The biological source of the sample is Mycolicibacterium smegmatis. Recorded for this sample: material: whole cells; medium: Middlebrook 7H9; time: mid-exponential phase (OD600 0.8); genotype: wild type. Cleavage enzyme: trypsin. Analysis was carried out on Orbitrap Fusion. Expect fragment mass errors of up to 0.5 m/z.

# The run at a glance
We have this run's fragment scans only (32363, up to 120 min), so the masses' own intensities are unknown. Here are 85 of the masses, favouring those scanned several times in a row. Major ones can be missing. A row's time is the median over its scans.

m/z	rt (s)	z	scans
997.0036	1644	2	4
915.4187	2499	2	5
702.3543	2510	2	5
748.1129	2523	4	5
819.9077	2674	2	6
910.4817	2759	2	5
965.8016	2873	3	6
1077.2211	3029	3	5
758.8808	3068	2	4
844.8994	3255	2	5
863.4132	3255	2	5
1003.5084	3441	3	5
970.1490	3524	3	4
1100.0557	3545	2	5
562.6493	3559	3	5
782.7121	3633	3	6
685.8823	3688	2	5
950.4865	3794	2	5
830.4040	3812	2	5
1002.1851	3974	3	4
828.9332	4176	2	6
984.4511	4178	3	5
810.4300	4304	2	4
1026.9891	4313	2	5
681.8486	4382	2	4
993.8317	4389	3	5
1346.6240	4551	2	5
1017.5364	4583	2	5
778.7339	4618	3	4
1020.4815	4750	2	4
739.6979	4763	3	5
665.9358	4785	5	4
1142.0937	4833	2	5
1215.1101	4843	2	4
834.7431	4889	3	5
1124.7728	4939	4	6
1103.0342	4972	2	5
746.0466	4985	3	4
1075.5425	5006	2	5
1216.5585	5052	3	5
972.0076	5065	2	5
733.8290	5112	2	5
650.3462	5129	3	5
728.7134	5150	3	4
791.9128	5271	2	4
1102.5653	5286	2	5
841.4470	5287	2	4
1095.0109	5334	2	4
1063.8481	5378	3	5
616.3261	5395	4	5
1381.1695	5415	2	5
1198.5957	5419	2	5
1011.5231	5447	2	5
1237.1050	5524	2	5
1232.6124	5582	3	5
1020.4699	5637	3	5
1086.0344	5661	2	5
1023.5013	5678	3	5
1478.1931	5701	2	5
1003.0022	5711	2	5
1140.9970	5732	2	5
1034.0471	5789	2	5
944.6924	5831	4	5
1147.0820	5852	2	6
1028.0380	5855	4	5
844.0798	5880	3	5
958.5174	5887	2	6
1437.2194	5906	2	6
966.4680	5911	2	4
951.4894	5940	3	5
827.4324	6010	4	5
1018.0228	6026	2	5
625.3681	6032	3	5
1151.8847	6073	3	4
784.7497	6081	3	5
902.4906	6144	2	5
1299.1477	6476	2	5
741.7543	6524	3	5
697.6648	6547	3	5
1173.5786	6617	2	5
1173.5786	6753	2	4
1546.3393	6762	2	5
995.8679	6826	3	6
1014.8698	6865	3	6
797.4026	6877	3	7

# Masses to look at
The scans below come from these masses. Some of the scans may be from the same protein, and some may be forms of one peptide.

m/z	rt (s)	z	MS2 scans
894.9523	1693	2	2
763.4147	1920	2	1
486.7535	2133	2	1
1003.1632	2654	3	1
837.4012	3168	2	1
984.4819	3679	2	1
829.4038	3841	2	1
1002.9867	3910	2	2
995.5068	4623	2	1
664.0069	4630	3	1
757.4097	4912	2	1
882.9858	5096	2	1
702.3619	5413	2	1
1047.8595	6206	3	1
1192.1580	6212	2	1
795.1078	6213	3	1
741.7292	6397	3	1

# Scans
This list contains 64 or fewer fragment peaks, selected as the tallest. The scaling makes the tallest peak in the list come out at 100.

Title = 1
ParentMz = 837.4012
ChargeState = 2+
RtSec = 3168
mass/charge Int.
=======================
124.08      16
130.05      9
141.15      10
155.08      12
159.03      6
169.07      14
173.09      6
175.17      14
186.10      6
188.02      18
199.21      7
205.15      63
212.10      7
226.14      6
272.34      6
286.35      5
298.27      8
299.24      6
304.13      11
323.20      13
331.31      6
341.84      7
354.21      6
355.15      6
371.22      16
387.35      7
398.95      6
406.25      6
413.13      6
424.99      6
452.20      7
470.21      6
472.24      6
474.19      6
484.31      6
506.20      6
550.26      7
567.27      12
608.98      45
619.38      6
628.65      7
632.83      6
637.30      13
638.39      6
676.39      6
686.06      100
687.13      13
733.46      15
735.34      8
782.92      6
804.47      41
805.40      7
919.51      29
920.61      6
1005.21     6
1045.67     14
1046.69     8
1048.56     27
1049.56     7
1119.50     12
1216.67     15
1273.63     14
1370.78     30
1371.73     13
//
Top candidate: GM(+15.99)VPGPAEDAGGFTPVR (almost certain, 99%)
From: Prephenate dehydratase (pheA, A0R643)
What each peak is: y1+ = 175.17 | b2+ = 205.15 | b3+ = 304.13 | y3-NH3+ = 354.21 | y3+ = 371.22 | y4+ = 472.24 | y12++ = 608.98 | y5+ = 619.38 | y13++ = 637.30 | y6+ = 676.39 | y14++ = 686.06 | y7+ = 733.46 | y15++ = 735.34 | y8+ = 804.47 | y8+ isotope = 805.40 | y9+ = 919.51 | y9+ isotope = 920.61 | y10+ = 1048.56 | y10+ isotope = 1049.56 | y11+ = 1119.50 | y12+ = 1216.67 | y13+ = 1273.63 | y14+ = 1370.78 | y14+ isotope = 1371.73

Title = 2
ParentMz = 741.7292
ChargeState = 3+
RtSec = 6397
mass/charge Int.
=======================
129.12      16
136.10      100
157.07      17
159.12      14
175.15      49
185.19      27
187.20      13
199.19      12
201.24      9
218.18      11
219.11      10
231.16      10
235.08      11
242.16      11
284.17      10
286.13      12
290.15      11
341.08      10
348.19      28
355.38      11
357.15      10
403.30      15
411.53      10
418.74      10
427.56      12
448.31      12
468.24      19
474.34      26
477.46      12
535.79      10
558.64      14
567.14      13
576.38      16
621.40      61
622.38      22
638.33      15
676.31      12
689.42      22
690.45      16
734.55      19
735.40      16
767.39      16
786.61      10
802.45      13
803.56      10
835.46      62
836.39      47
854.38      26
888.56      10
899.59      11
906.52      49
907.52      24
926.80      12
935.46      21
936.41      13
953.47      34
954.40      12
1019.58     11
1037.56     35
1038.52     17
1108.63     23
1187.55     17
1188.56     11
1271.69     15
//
Top candidate: IAYLGPEGTFTEAALLQMVAK (highly likely, 90%)
From: Prephenate dehydratase (pheA, A0R643)
What each peak is: y1-H2O+ = 129.12 | Imm-Y = 136.10 | a2+ = 157.07 | y3++ = 159.12 | b2+ = 185.19 | y2-NH3+ = 201.24 | y2+ = 218.18 | b3+ = 348.19 | y4+ = 448.31 | y5+ = 576.38 | b13++ = 676.31 | y6+ = 689.42 | y7+ = 802.45 | b17++ = 888.56

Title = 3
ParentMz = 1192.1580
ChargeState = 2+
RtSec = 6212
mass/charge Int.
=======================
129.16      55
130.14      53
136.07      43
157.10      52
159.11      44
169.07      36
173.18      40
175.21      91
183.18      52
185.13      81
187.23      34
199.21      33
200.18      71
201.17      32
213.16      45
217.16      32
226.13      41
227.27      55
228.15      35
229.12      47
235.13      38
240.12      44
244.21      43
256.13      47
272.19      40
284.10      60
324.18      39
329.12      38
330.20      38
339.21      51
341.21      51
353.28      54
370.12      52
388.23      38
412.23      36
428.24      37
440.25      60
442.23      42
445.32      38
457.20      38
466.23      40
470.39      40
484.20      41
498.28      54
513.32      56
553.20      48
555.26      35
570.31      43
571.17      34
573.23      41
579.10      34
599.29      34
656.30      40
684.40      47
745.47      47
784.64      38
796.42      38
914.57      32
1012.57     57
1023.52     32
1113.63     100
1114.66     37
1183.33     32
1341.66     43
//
Top candidate: QAGISMLLIDLDTPGITMRPIK (highly likely, 90%)
From: Acyl-CoA dehydrogenase (MSMEI_6339, I7FN87)
What each peak is: b2+ = 200.18 | a3+ = 229.12 | b3-NH3+ = 240.12 | y3-H2O+ = 339.21 | b4+ = 370.12 | b5+ = 457.20 | y4+ = 513.32 | y6+ = 745.47 | b8-H2O+ = 796.42 | y9+ = 1012.57 | y10+ = 1113.63 | y10+ isotope = 1114.66 | precursor-H2O++ = 1183.33 | y12+ = 1341.66

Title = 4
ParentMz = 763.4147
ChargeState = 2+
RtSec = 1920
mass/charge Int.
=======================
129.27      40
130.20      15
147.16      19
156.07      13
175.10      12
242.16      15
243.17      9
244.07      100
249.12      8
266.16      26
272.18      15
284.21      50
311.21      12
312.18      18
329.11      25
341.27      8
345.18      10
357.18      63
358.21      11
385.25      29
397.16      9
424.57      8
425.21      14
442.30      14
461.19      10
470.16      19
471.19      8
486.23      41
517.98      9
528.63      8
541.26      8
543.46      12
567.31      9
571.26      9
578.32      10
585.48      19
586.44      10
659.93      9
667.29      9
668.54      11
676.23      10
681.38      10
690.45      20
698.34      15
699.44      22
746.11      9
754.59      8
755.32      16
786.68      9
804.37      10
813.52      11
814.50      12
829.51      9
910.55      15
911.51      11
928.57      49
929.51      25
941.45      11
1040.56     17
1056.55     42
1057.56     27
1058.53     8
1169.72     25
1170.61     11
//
Top candidate: GGELLKDDIVTTHK (almost certain, 99%)
From: Acyl-CoA dehydrogenase (MSMEI_6339, I7FN87)
What each peak is: y1+ = 147.16 | b3+ = 244.07 | y2-H2O+ = 266.16 | y2+ = 284.21 | a4+ = 329.11 | b4+ = 357.18 | b4+ isotope = 358.21 | y3+ = 385.25 | a5+ = 442.30 | b5+ = 470.16 | b5+ isotope = 471.19 | y4+ = 486.23 | y9++ = 528.63 | y5-H2O+ = 567.31 | y5+ or y10++ = 585.48 | y6-NH3+ = 681.38 | y6+ = 698.34 | precursor-H2O++ = 754.59 | y7+ = 813.52 | y8+ = 928.57 | y8+ isotope = 929.51 | b9+ = 941.45 | b10+ = 1040.56 | y9+ = 1056.55 | y9+ isotope = 1057.56 | y10+ = 1169.72 | y10+ isotope = 1170.61

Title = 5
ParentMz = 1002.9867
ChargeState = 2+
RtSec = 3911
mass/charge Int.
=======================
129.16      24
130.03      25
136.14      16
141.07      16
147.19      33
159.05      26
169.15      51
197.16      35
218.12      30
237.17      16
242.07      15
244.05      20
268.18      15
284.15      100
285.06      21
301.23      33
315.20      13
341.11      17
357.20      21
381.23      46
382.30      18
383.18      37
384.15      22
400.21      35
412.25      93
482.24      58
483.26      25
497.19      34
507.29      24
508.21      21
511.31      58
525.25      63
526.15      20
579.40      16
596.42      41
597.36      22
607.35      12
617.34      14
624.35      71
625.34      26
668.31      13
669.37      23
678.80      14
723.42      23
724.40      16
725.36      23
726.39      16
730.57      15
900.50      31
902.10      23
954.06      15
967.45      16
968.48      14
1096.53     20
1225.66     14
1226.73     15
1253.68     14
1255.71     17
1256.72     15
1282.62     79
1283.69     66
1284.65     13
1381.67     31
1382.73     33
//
Top candidate: VPADQLVGEENQGWTYAK (almost certain, 99%)
From: Acyl-CoA dehydrogenase (MSMEI_6339, I7FN87)
What each peak is: y1-H2O+ = 129.16 | y1-NH3+ = 130.03 | Imm-Y = 136.14 | y1+ = 147.19 | Imm-W = 159.05 | a2+ = 169.15 | b2+ = 197.16 | y2+ = 218.12 | b3+ = 268.18 | y3+ = 381.23 | b4+ = 383.18 | y4+ = 482.24 | b5+ = 511.31 | b6-NH3+ = 607.35 | b6+ = 624.35 | b6+ isotope = 625.34 | y5+ = 668.31 | b7+ = 723.42 | y6+ = 725.36 | y8+ = 967.45 | y9+ = 1096.53 | y10+ = 1225.66 | y11+ = 1282.62 | y11+ isotope = 1283.69 | y12+ = 1381.67 | y12+ isotope = 1382.73

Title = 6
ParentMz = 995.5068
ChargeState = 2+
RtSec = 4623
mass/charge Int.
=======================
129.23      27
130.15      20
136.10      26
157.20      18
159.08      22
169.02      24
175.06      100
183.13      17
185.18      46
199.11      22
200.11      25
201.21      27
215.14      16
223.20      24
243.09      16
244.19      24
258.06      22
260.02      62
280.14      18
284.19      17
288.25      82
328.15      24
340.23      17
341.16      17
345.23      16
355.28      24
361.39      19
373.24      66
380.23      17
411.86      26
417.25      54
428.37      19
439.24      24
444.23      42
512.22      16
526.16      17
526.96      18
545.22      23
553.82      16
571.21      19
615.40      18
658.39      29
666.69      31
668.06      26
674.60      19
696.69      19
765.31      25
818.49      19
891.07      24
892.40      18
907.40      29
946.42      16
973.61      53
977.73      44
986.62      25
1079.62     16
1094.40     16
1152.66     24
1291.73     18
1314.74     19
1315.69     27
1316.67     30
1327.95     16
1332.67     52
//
Top candidate: MQLALTPEEAAFRDELR (almost certain, 99%)
From: Acyl-CoA dehydrogenase (MSMEI_6339, I7FN87)
What each peak is: y1-H2O+ = 157.20 | y1+ = 175.06 | b2-NH3+ = 243.09 | b2+ = 260.02 | y2+ = 288.25 | a3+ = 345.23 | b3-H2O+ = 355.28 | b3+ = 373.24 | y3+ = 417.25 | b4+ = 444.23 | y9++ = 553.82 | b6+ = 658.39 | y11++ = 666.69 | y8+ = 977.73 | precursor-H2O++ = 986.62 | y11+ = 1332.67

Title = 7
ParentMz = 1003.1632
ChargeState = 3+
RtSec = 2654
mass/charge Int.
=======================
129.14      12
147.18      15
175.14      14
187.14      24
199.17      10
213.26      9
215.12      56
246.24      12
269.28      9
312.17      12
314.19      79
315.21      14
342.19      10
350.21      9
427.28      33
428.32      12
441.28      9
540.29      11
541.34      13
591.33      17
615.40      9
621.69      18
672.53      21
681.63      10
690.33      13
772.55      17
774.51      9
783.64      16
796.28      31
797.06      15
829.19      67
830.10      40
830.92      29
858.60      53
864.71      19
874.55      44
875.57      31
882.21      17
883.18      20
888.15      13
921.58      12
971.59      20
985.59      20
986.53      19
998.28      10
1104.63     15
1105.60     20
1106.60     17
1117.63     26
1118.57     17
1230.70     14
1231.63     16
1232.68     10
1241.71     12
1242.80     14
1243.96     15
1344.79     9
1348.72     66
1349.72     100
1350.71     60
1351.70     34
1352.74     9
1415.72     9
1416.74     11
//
Top candidate: ETLQPELAC(+57.02)AISTDETIMAELFGALQR (about even, 60%)
From: Glutamate--ammonia ligase (MSMEI_1084, I7G4U1), if the peptide is right
What each peak is: y1+ = 175.14 | a5+ = 541.34 | y10-H2O+ = 1117.63 | y10-H2O+ isotope = 1118.57 | y11-H2O+ = 1230.70 | y11-NH3+ = 1231.63 | y12+ = 1349.72 | y12+ isotope = 1350.71

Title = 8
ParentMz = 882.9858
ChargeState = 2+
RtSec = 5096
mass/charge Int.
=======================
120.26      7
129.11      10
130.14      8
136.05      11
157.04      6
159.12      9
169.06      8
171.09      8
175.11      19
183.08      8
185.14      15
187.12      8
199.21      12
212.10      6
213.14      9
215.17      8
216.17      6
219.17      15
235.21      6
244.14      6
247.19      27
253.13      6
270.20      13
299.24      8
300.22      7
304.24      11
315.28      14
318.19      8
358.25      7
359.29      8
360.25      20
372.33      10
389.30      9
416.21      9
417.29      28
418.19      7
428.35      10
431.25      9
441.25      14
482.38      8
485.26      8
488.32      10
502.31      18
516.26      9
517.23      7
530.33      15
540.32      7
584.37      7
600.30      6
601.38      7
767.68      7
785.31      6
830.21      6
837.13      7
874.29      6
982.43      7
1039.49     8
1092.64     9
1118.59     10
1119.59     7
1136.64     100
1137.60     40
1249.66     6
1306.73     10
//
Top candidate: FVLVGLPGTPPPATGADR (almost certain, 99%)
From: Prephenate dehydratase (pheA, A0R643)
What each peak is: y1+ = 175.11 | a2+ = 219.17 | b2+ = 247.19 | b3+ = 360.25 | a4+ = 431.25 | b4-H2O+ or y9++ = 441.25 | a5+ = 488.32 | y5-NH3+ = 502.31 | b5+ = 516.26 | a6+ = 601.38 | y10+ = 982.43 | y11+ = 1039.49 | y12-H2O+ = 1118.59 | y12+ = 1136.64 | y12+ isotope = 1137.60 | y13+ = 1249.66 | y14+ = 1306.73

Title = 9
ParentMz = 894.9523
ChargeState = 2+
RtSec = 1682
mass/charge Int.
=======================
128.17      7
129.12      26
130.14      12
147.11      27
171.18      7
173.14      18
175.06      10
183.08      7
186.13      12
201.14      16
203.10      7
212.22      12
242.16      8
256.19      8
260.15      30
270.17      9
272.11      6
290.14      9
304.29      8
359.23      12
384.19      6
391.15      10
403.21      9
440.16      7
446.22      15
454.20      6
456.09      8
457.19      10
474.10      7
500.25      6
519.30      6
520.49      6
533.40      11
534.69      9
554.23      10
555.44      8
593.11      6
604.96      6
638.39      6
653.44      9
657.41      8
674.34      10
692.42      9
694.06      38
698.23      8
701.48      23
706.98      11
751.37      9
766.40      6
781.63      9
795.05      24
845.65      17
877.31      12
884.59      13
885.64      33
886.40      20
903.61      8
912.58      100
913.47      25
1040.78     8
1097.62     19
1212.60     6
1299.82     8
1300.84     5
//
Top candidate: VTSDSSDGKPNPASSVLK (almost certain, 99%)
From: Acyl-CoA dehydrogenase (MSMEI_6339, I7FN87)
What each peak is: y1-H2O+ = 129.12 | y1+ = 147.11 | a2+ = 173.14 | b2-H2O+ = 183.08 | b2+ = 201.14 | y2-H2O+ = 242.16 | y2+ or a3+ = 260.15 | b3-H2O+ = 270.17 | y3+ = 359.23 | b4+ = 403.21 | y4+ = 446.22 | y5+ = 533.40 | b7-H2O+ = 674.34 | b7+ = 692.42 | y14++ = 694.06 | y7+ = 701.48 | y15++ = 751.37 | y16++ = 795.05 | y17++ = 845.65 | b9+ = 877.31 | precursor-H2O++ = 885.64 | y9+ = 912.58 | y9+ isotope = 913.47 | y10+ = 1040.78 | y11+ = 1097.62 | y12+ = 1212.60 | y13+ = 1299.82 | y13+ isotope = 1300.84

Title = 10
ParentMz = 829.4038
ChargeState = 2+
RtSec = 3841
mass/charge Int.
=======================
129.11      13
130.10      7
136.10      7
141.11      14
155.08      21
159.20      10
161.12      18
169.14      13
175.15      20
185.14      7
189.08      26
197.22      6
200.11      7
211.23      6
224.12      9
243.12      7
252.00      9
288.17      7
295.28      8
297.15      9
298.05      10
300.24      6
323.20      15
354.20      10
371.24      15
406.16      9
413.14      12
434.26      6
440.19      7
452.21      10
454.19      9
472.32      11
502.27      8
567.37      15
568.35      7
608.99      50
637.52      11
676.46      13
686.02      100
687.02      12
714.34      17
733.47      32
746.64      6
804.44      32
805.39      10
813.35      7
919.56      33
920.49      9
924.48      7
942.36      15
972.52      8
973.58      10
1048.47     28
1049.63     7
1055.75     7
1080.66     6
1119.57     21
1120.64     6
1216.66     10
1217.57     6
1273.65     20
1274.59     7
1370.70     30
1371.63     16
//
Compared with scan 1, this peptide measures about 15.99 Da lighter. Recurring here: scan 1's y10+, y11+, y12+, y12++, y13+, y13++, y14+ and y14++. Moved by the same mass: scan 1's b2+ to 189.08, b3+ to 288.17.
Top candidate: GMVPGPAEDAGGFTPVR (almost certain, 99%)
From: Prephenate dehydratase (pheA, A0R643)
What each peak is: a2+ = 161.12 | y1+ = 175.15 | b2+ = 189.08 | b3+ = 288.17 | y3-NH3+ = 354.20 | y3+ = 371.24 | y4+ = 472.32 | y12++ = 608.99 | y13++ = 637.52 | y6+ = 676.46 | y14++ = 686.02 | y7+ = 733.47 | y8+ = 804.44 | y8+ isotope = 805.39 | y9+ = 919.56 | y9+ isotope = 920.49 | y10+ = 1048.47 | y10+ isotope = 1049.63 | y11+ = 1119.57 | y11+ isotope = 1120.64 | y12+ = 1216.66 | y12+ isotope = 1217.57 | y13+ = 1273.65 | y13+ isotope = 1274.59 | y14+ = 1370.70 | y14+ isotope = 1371.63

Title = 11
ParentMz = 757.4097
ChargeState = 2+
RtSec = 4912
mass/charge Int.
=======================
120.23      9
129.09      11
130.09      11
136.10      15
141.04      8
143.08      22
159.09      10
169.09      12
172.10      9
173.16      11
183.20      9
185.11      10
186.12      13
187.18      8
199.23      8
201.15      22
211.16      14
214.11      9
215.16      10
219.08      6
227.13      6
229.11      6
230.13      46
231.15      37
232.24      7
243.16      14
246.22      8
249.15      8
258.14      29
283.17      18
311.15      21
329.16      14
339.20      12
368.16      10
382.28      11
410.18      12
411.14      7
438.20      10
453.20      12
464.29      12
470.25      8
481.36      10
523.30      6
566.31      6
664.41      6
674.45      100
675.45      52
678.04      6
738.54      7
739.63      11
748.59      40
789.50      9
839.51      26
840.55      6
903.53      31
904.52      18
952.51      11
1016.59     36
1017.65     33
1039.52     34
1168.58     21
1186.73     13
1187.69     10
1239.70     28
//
Top candidate: AAANGLLNDPLFAAR (almost certain, 99%)
From: Acyl-CoA dehydrogenase (MSMEI_6339, I7FN87)
What each peak is: Imm-F = 120.23 | b2+ = 143.08 | a3+ = 186.12 | b3+ = 214.11 | y2-NH3+ = 229.11 | y2+ = 246.22 | b4-NH3+ = 311.15 | b5-NH3+ = 368.16 | y4+ = 464.29 | a6+ = 470.25 | b6-NH3+ = 481.36 | y6+ = 674.45 | y6+ isotope = 675.45 | precursor-H2O++ = 748.59 | y7+ = 789.50 | y8+ = 903.53 | y8+ isotope = 904.52 | y9+ = 1016.59 | y11+ = 1186.73 | y11+ isotope = 1187.69

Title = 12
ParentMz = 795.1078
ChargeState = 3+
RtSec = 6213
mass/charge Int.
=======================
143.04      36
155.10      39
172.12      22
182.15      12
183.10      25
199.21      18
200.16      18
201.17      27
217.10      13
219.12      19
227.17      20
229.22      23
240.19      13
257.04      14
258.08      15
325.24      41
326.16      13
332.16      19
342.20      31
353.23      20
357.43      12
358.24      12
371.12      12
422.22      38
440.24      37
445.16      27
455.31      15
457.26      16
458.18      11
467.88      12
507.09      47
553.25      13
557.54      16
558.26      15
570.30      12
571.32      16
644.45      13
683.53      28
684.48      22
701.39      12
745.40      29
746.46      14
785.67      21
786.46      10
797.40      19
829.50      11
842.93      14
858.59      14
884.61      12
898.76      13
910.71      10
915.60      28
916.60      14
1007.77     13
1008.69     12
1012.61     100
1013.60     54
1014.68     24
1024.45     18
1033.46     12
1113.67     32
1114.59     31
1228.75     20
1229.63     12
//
The same neutral mass as scan 3, in a different charge state and at about the same time. Recurring here: that scan's b5+, y6+, y9+ and y10+.
Top candidate: QAGISMLLIDLDTPGITMRPIK (almost certain, 99%)
From: Acyl-CoA dehydrogenase (MSMEI_6339, I7FN87)
What each peak is: a2+ = 172.12 | b2-H2O+ = 182.15 | b2-NH3+ = 183.10 | a3+ or b5++ = 229.22 | b4-NH3+ = 353.23 | b5-NH3+ = 440.24 | b5+ = 457.26 | y9++ = 507.09 | y10++ = 557.54 | b6-H2O+ = 570.30 | b6-NH3+ = 571.32 | y5+ = 644.45 | b7+ = 701.39 | y6+ = 745.40 | y6+ isotope = 746.46 | y14++ = 785.67 | b8-NH3+ = 797.40 | y7+ = 858.59 | y16++ = 898.76 | y8+ = 915.60 | y8+ isotope = 916.60 | y18++ = 1007.77 | y9+ = 1012.61 | y9+ isotope = 1013.60 | y10+ = 1113.67 | y11+ = 1228.75 | y11+ isotope = 1229.63

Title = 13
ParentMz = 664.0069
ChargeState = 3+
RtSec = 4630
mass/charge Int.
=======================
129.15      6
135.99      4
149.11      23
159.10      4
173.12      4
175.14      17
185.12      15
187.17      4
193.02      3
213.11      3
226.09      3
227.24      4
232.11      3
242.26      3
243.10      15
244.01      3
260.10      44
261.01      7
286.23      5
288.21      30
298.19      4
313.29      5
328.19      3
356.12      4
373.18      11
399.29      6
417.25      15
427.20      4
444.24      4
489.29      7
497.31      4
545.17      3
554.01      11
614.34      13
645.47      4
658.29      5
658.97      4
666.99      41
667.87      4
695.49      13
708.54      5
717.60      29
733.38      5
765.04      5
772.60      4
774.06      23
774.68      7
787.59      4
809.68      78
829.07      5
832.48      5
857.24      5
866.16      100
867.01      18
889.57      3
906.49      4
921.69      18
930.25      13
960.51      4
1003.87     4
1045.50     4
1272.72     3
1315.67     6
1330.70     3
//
Same neutral mass as scan 6, in a different charge state and at about the same time. Shared peaks include that scan's b2+, b3+, b4+, y1+, y2+, y3+, y9++ and y11++.
Top candidate: MQLALTPEEAAFRDELR (almost certain, 99%)
From: Acyl-CoA dehydrogenase (MSMEI_6339, I7FN87)
What each peak is: y1+ = 175.14 | a2+ = 232.11 | b2-NH3+ = 243.10 | b2+ = 260.10 | y2+ = 288.21 | b3-NH3+ = 356.12 | b3+ = 373.18 | y3-H2O+ = 399.29 | y3+ = 417.25 | b4-NH3+ = 427.20 | b4+ = 444.24 | y8++ = 489.29 | y9++ = 554.01 | y16-H2O+++ = 614.34 | y11++ = 666.99 | y12++ = 717.60 | y13++ = 774.06 | b14++ = 787.59 | y14++ = 809.68 | y15++ = 866.16 | y7+ = 906.49 | y16-NH3++ = 921.69 | y16++ = 930.25 | y8-NH3+ = 960.51 | y11-NH3+ = 1315.67

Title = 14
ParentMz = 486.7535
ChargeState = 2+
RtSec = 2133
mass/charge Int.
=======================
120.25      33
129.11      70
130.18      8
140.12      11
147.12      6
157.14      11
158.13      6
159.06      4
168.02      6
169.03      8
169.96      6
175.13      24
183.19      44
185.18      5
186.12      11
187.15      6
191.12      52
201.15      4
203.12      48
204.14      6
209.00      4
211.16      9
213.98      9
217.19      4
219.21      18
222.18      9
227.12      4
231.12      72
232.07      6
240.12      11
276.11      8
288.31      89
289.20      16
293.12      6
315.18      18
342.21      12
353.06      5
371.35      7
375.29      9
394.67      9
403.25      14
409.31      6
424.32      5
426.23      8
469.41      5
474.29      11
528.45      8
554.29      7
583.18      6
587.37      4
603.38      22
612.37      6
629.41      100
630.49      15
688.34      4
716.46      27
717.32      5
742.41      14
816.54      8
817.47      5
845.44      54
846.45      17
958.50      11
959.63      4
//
Top candidate: TEIPEDIR (almost certain, 99%)
From: Acyl-CoA dehydrogenase (MSMEI_6339, I7FN87)
What each peak is: y1-H2O+ = 157.14 | y1+ = 175.13 | a2+ = 203.12 | b2+ = 231.12 | y2+ = 288.31 | y5++ = 315.18 | y3+ = 403.25 | y5-NH3+ = 612.37 | y5+ = 629.41 | y5+ isotope = 630.49 | y6+ = 742.41

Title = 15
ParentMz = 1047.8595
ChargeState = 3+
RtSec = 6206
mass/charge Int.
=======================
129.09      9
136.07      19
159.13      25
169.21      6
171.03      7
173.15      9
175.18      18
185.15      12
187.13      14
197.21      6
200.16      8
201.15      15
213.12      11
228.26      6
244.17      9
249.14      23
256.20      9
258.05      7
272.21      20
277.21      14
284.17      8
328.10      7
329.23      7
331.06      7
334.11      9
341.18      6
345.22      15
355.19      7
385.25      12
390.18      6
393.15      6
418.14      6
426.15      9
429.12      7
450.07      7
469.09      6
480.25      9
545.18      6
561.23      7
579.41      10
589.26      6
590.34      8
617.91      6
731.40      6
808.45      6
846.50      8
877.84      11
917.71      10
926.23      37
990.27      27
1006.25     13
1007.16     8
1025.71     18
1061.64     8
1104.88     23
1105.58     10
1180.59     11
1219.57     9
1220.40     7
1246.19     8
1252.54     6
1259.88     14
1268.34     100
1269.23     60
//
Top candidate: YLGSWPTESAAGAPPPRLDEATTWLEGLR (highly likely, 90%)
From: Prephenate dehydratase (pheA, A0R643)
What each peak is: Imm-Y = 136.07 | Imm-W = 159.13 | y3++ = 173.15 | y1+ = 175.18 | a2+ = 249.14 | b2+ = 277.21 | b3+ = 334.11 | y3+ = 345.22 | b5-H2O+ = 589.26 | y16+++ = 617.91 | y15++ = 877.84 | y16++ = 926.23 | y18++ = 990.27 | y19++ = 1025.71 | y21++ = 1104.88 | y23++ = 1219.57 | y24++ = 1268.34

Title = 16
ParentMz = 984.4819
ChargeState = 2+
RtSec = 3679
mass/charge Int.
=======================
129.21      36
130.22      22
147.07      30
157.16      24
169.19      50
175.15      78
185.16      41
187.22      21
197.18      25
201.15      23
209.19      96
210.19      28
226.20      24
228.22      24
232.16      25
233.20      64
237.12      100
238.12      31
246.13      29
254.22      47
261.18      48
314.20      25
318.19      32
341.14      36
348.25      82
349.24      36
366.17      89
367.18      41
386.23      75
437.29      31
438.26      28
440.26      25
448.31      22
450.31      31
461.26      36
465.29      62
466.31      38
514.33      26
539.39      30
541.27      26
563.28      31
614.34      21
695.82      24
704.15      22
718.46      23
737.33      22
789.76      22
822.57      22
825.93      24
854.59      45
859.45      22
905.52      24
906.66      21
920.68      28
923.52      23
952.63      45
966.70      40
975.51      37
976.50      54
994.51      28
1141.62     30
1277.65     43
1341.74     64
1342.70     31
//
Top candidate: M(+15.99)IGPVIAEFASQEM(+15.99)KER (almost certain, 99%)
From: Acyl-CoA dehydrogenase (MSMEI_6339, I7FN87)
What each peak is: y1-H2O+ = 157.16 | y1+ = 175.15 | a2+ = 233.20 | b2+ = 261.18 | b3+ = 318.19 | b5+ = 514.33 | y14++ = 825.93 | y15++ = 854.59 | y7-H2O+ = 905.52 | y7+ = 923.52 | precursor-H2O++ = 975.51 | y8+ = 994.51 | y9+ = 1141.62 | y11+ = 1341.74 | y11+ isotope = 1342.70

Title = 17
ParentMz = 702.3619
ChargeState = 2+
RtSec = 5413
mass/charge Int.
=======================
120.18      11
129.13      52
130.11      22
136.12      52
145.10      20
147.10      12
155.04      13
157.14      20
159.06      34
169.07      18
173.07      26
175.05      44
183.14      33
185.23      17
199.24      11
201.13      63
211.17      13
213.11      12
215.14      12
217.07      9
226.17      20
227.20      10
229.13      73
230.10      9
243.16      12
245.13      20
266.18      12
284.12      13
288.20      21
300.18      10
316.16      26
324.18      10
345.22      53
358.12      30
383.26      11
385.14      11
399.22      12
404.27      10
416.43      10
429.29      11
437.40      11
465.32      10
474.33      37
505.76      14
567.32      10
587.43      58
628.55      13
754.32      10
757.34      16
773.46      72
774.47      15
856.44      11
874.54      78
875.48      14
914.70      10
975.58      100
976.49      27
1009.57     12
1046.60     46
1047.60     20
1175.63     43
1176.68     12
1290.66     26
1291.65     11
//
Top candidate: LDEATTWLEGLR (almost certain, 99%)
From: Prephenate dehydratase (pheA, A0R643)
What each peak is: y1-H2O+ = 157.14 | Imm-W = 159.06 | y1+ = 175.05 | a2+ = 201.13 | b2-H2O+ = 211.17 | b2+ = 229.13 | y2+ = 288.20 | y3+ = 345.22 | b3+ = 358.12 | b4+ = 429.29 | y4+ = 474.33 | y5+ = 587.43 | y6+ = 773.46 | y6+ isotope = 774.47 | y7+ = 874.54 | y7+ isotope = 875.48 | y8+ = 975.58 | y8+ isotope = 976.49 | y9+ = 1046.60 | y9+ isotope = 1047.60 | y10+ = 1175.63 | y10+ isotope = 1176.68 | y11+ = 1290.66 | y11+ isotope = 1291.65

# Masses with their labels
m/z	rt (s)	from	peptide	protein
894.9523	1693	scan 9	VTSDSSDGKPNPASSVLK	Acyl-CoA dehydrogenase (I7FN87)
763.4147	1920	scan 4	GGELLKDDIVTTHK	Acyl-CoA dehydrogenase (I7FN87)
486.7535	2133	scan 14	TEIPEDIR	Acyl-CoA dehydrogenase (I7FN87)
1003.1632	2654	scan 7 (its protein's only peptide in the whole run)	ETLQPELAC(+57.02)AISTDETIMAELFGALQR (uncertain)	Glutamate--ammonia ligase (I7G4U1), if the peptide is right (rests on one peptide)
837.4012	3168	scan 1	GM(+15.99)VPGPAEDAGGFTPVR	pheA
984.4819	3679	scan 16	M(+15.99)IGPVIAEFASQEM(+15.99)KER	Acyl-CoA dehydrogenase (I7FN87)
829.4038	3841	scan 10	GMVPGPAEDAGGFTPVR	pheA
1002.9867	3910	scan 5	VPADQLVGEENQGWTYAK	Acyl-CoA dehydrogenase (I7FN87)
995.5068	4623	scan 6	MQLALTPEEAAFRDELR	Acyl-CoA dehydrogenase (I7FN87)
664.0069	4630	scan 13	MQLALTPEEAAFRDELR	Acyl-CoA dehydrogenase (I7FN87)
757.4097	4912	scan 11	AAANGLLNDPLFAAR	Acyl-CoA dehydrogenase (I7FN87)
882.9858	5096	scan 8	FVLVGLPGTPPPATGADR	pheA
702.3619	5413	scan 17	LDEATTWLEGLR	pheA
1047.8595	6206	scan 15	YLGSWPTESAAGAPPPRLDEATTWLEGLR	pheA
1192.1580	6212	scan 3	QAGISMLLIDLDTPGITMRPIK	Acyl-CoA dehydrogenase (I7FN87)
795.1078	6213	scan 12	QAGISMLLIDLDTPGITMRPIK	Acyl-CoA dehydrogenase (I7FN87)
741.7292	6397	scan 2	IAYLGPEGTFTEAALLQMVAK	pheA

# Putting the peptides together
- Scans 1, 2, 8, 10, 15 and 17: 5 peptides of Prephenate dehydratase (pheA, A0R643). These scans cover residues 4-41, 185-202 and 276-304 of its 310 residues.
- Scans 3, 4, 5, 6, 9, 11, 12, 13, 14 and 16: 8 peptides of Acyl-CoA dehydrogenase (MSMEI_6339, I7FN87). These scans cover residues 1-17, 22-29, 35-48, 96-112, 183-204, 222-239, 266-280 and 298-315 of its 385 residues.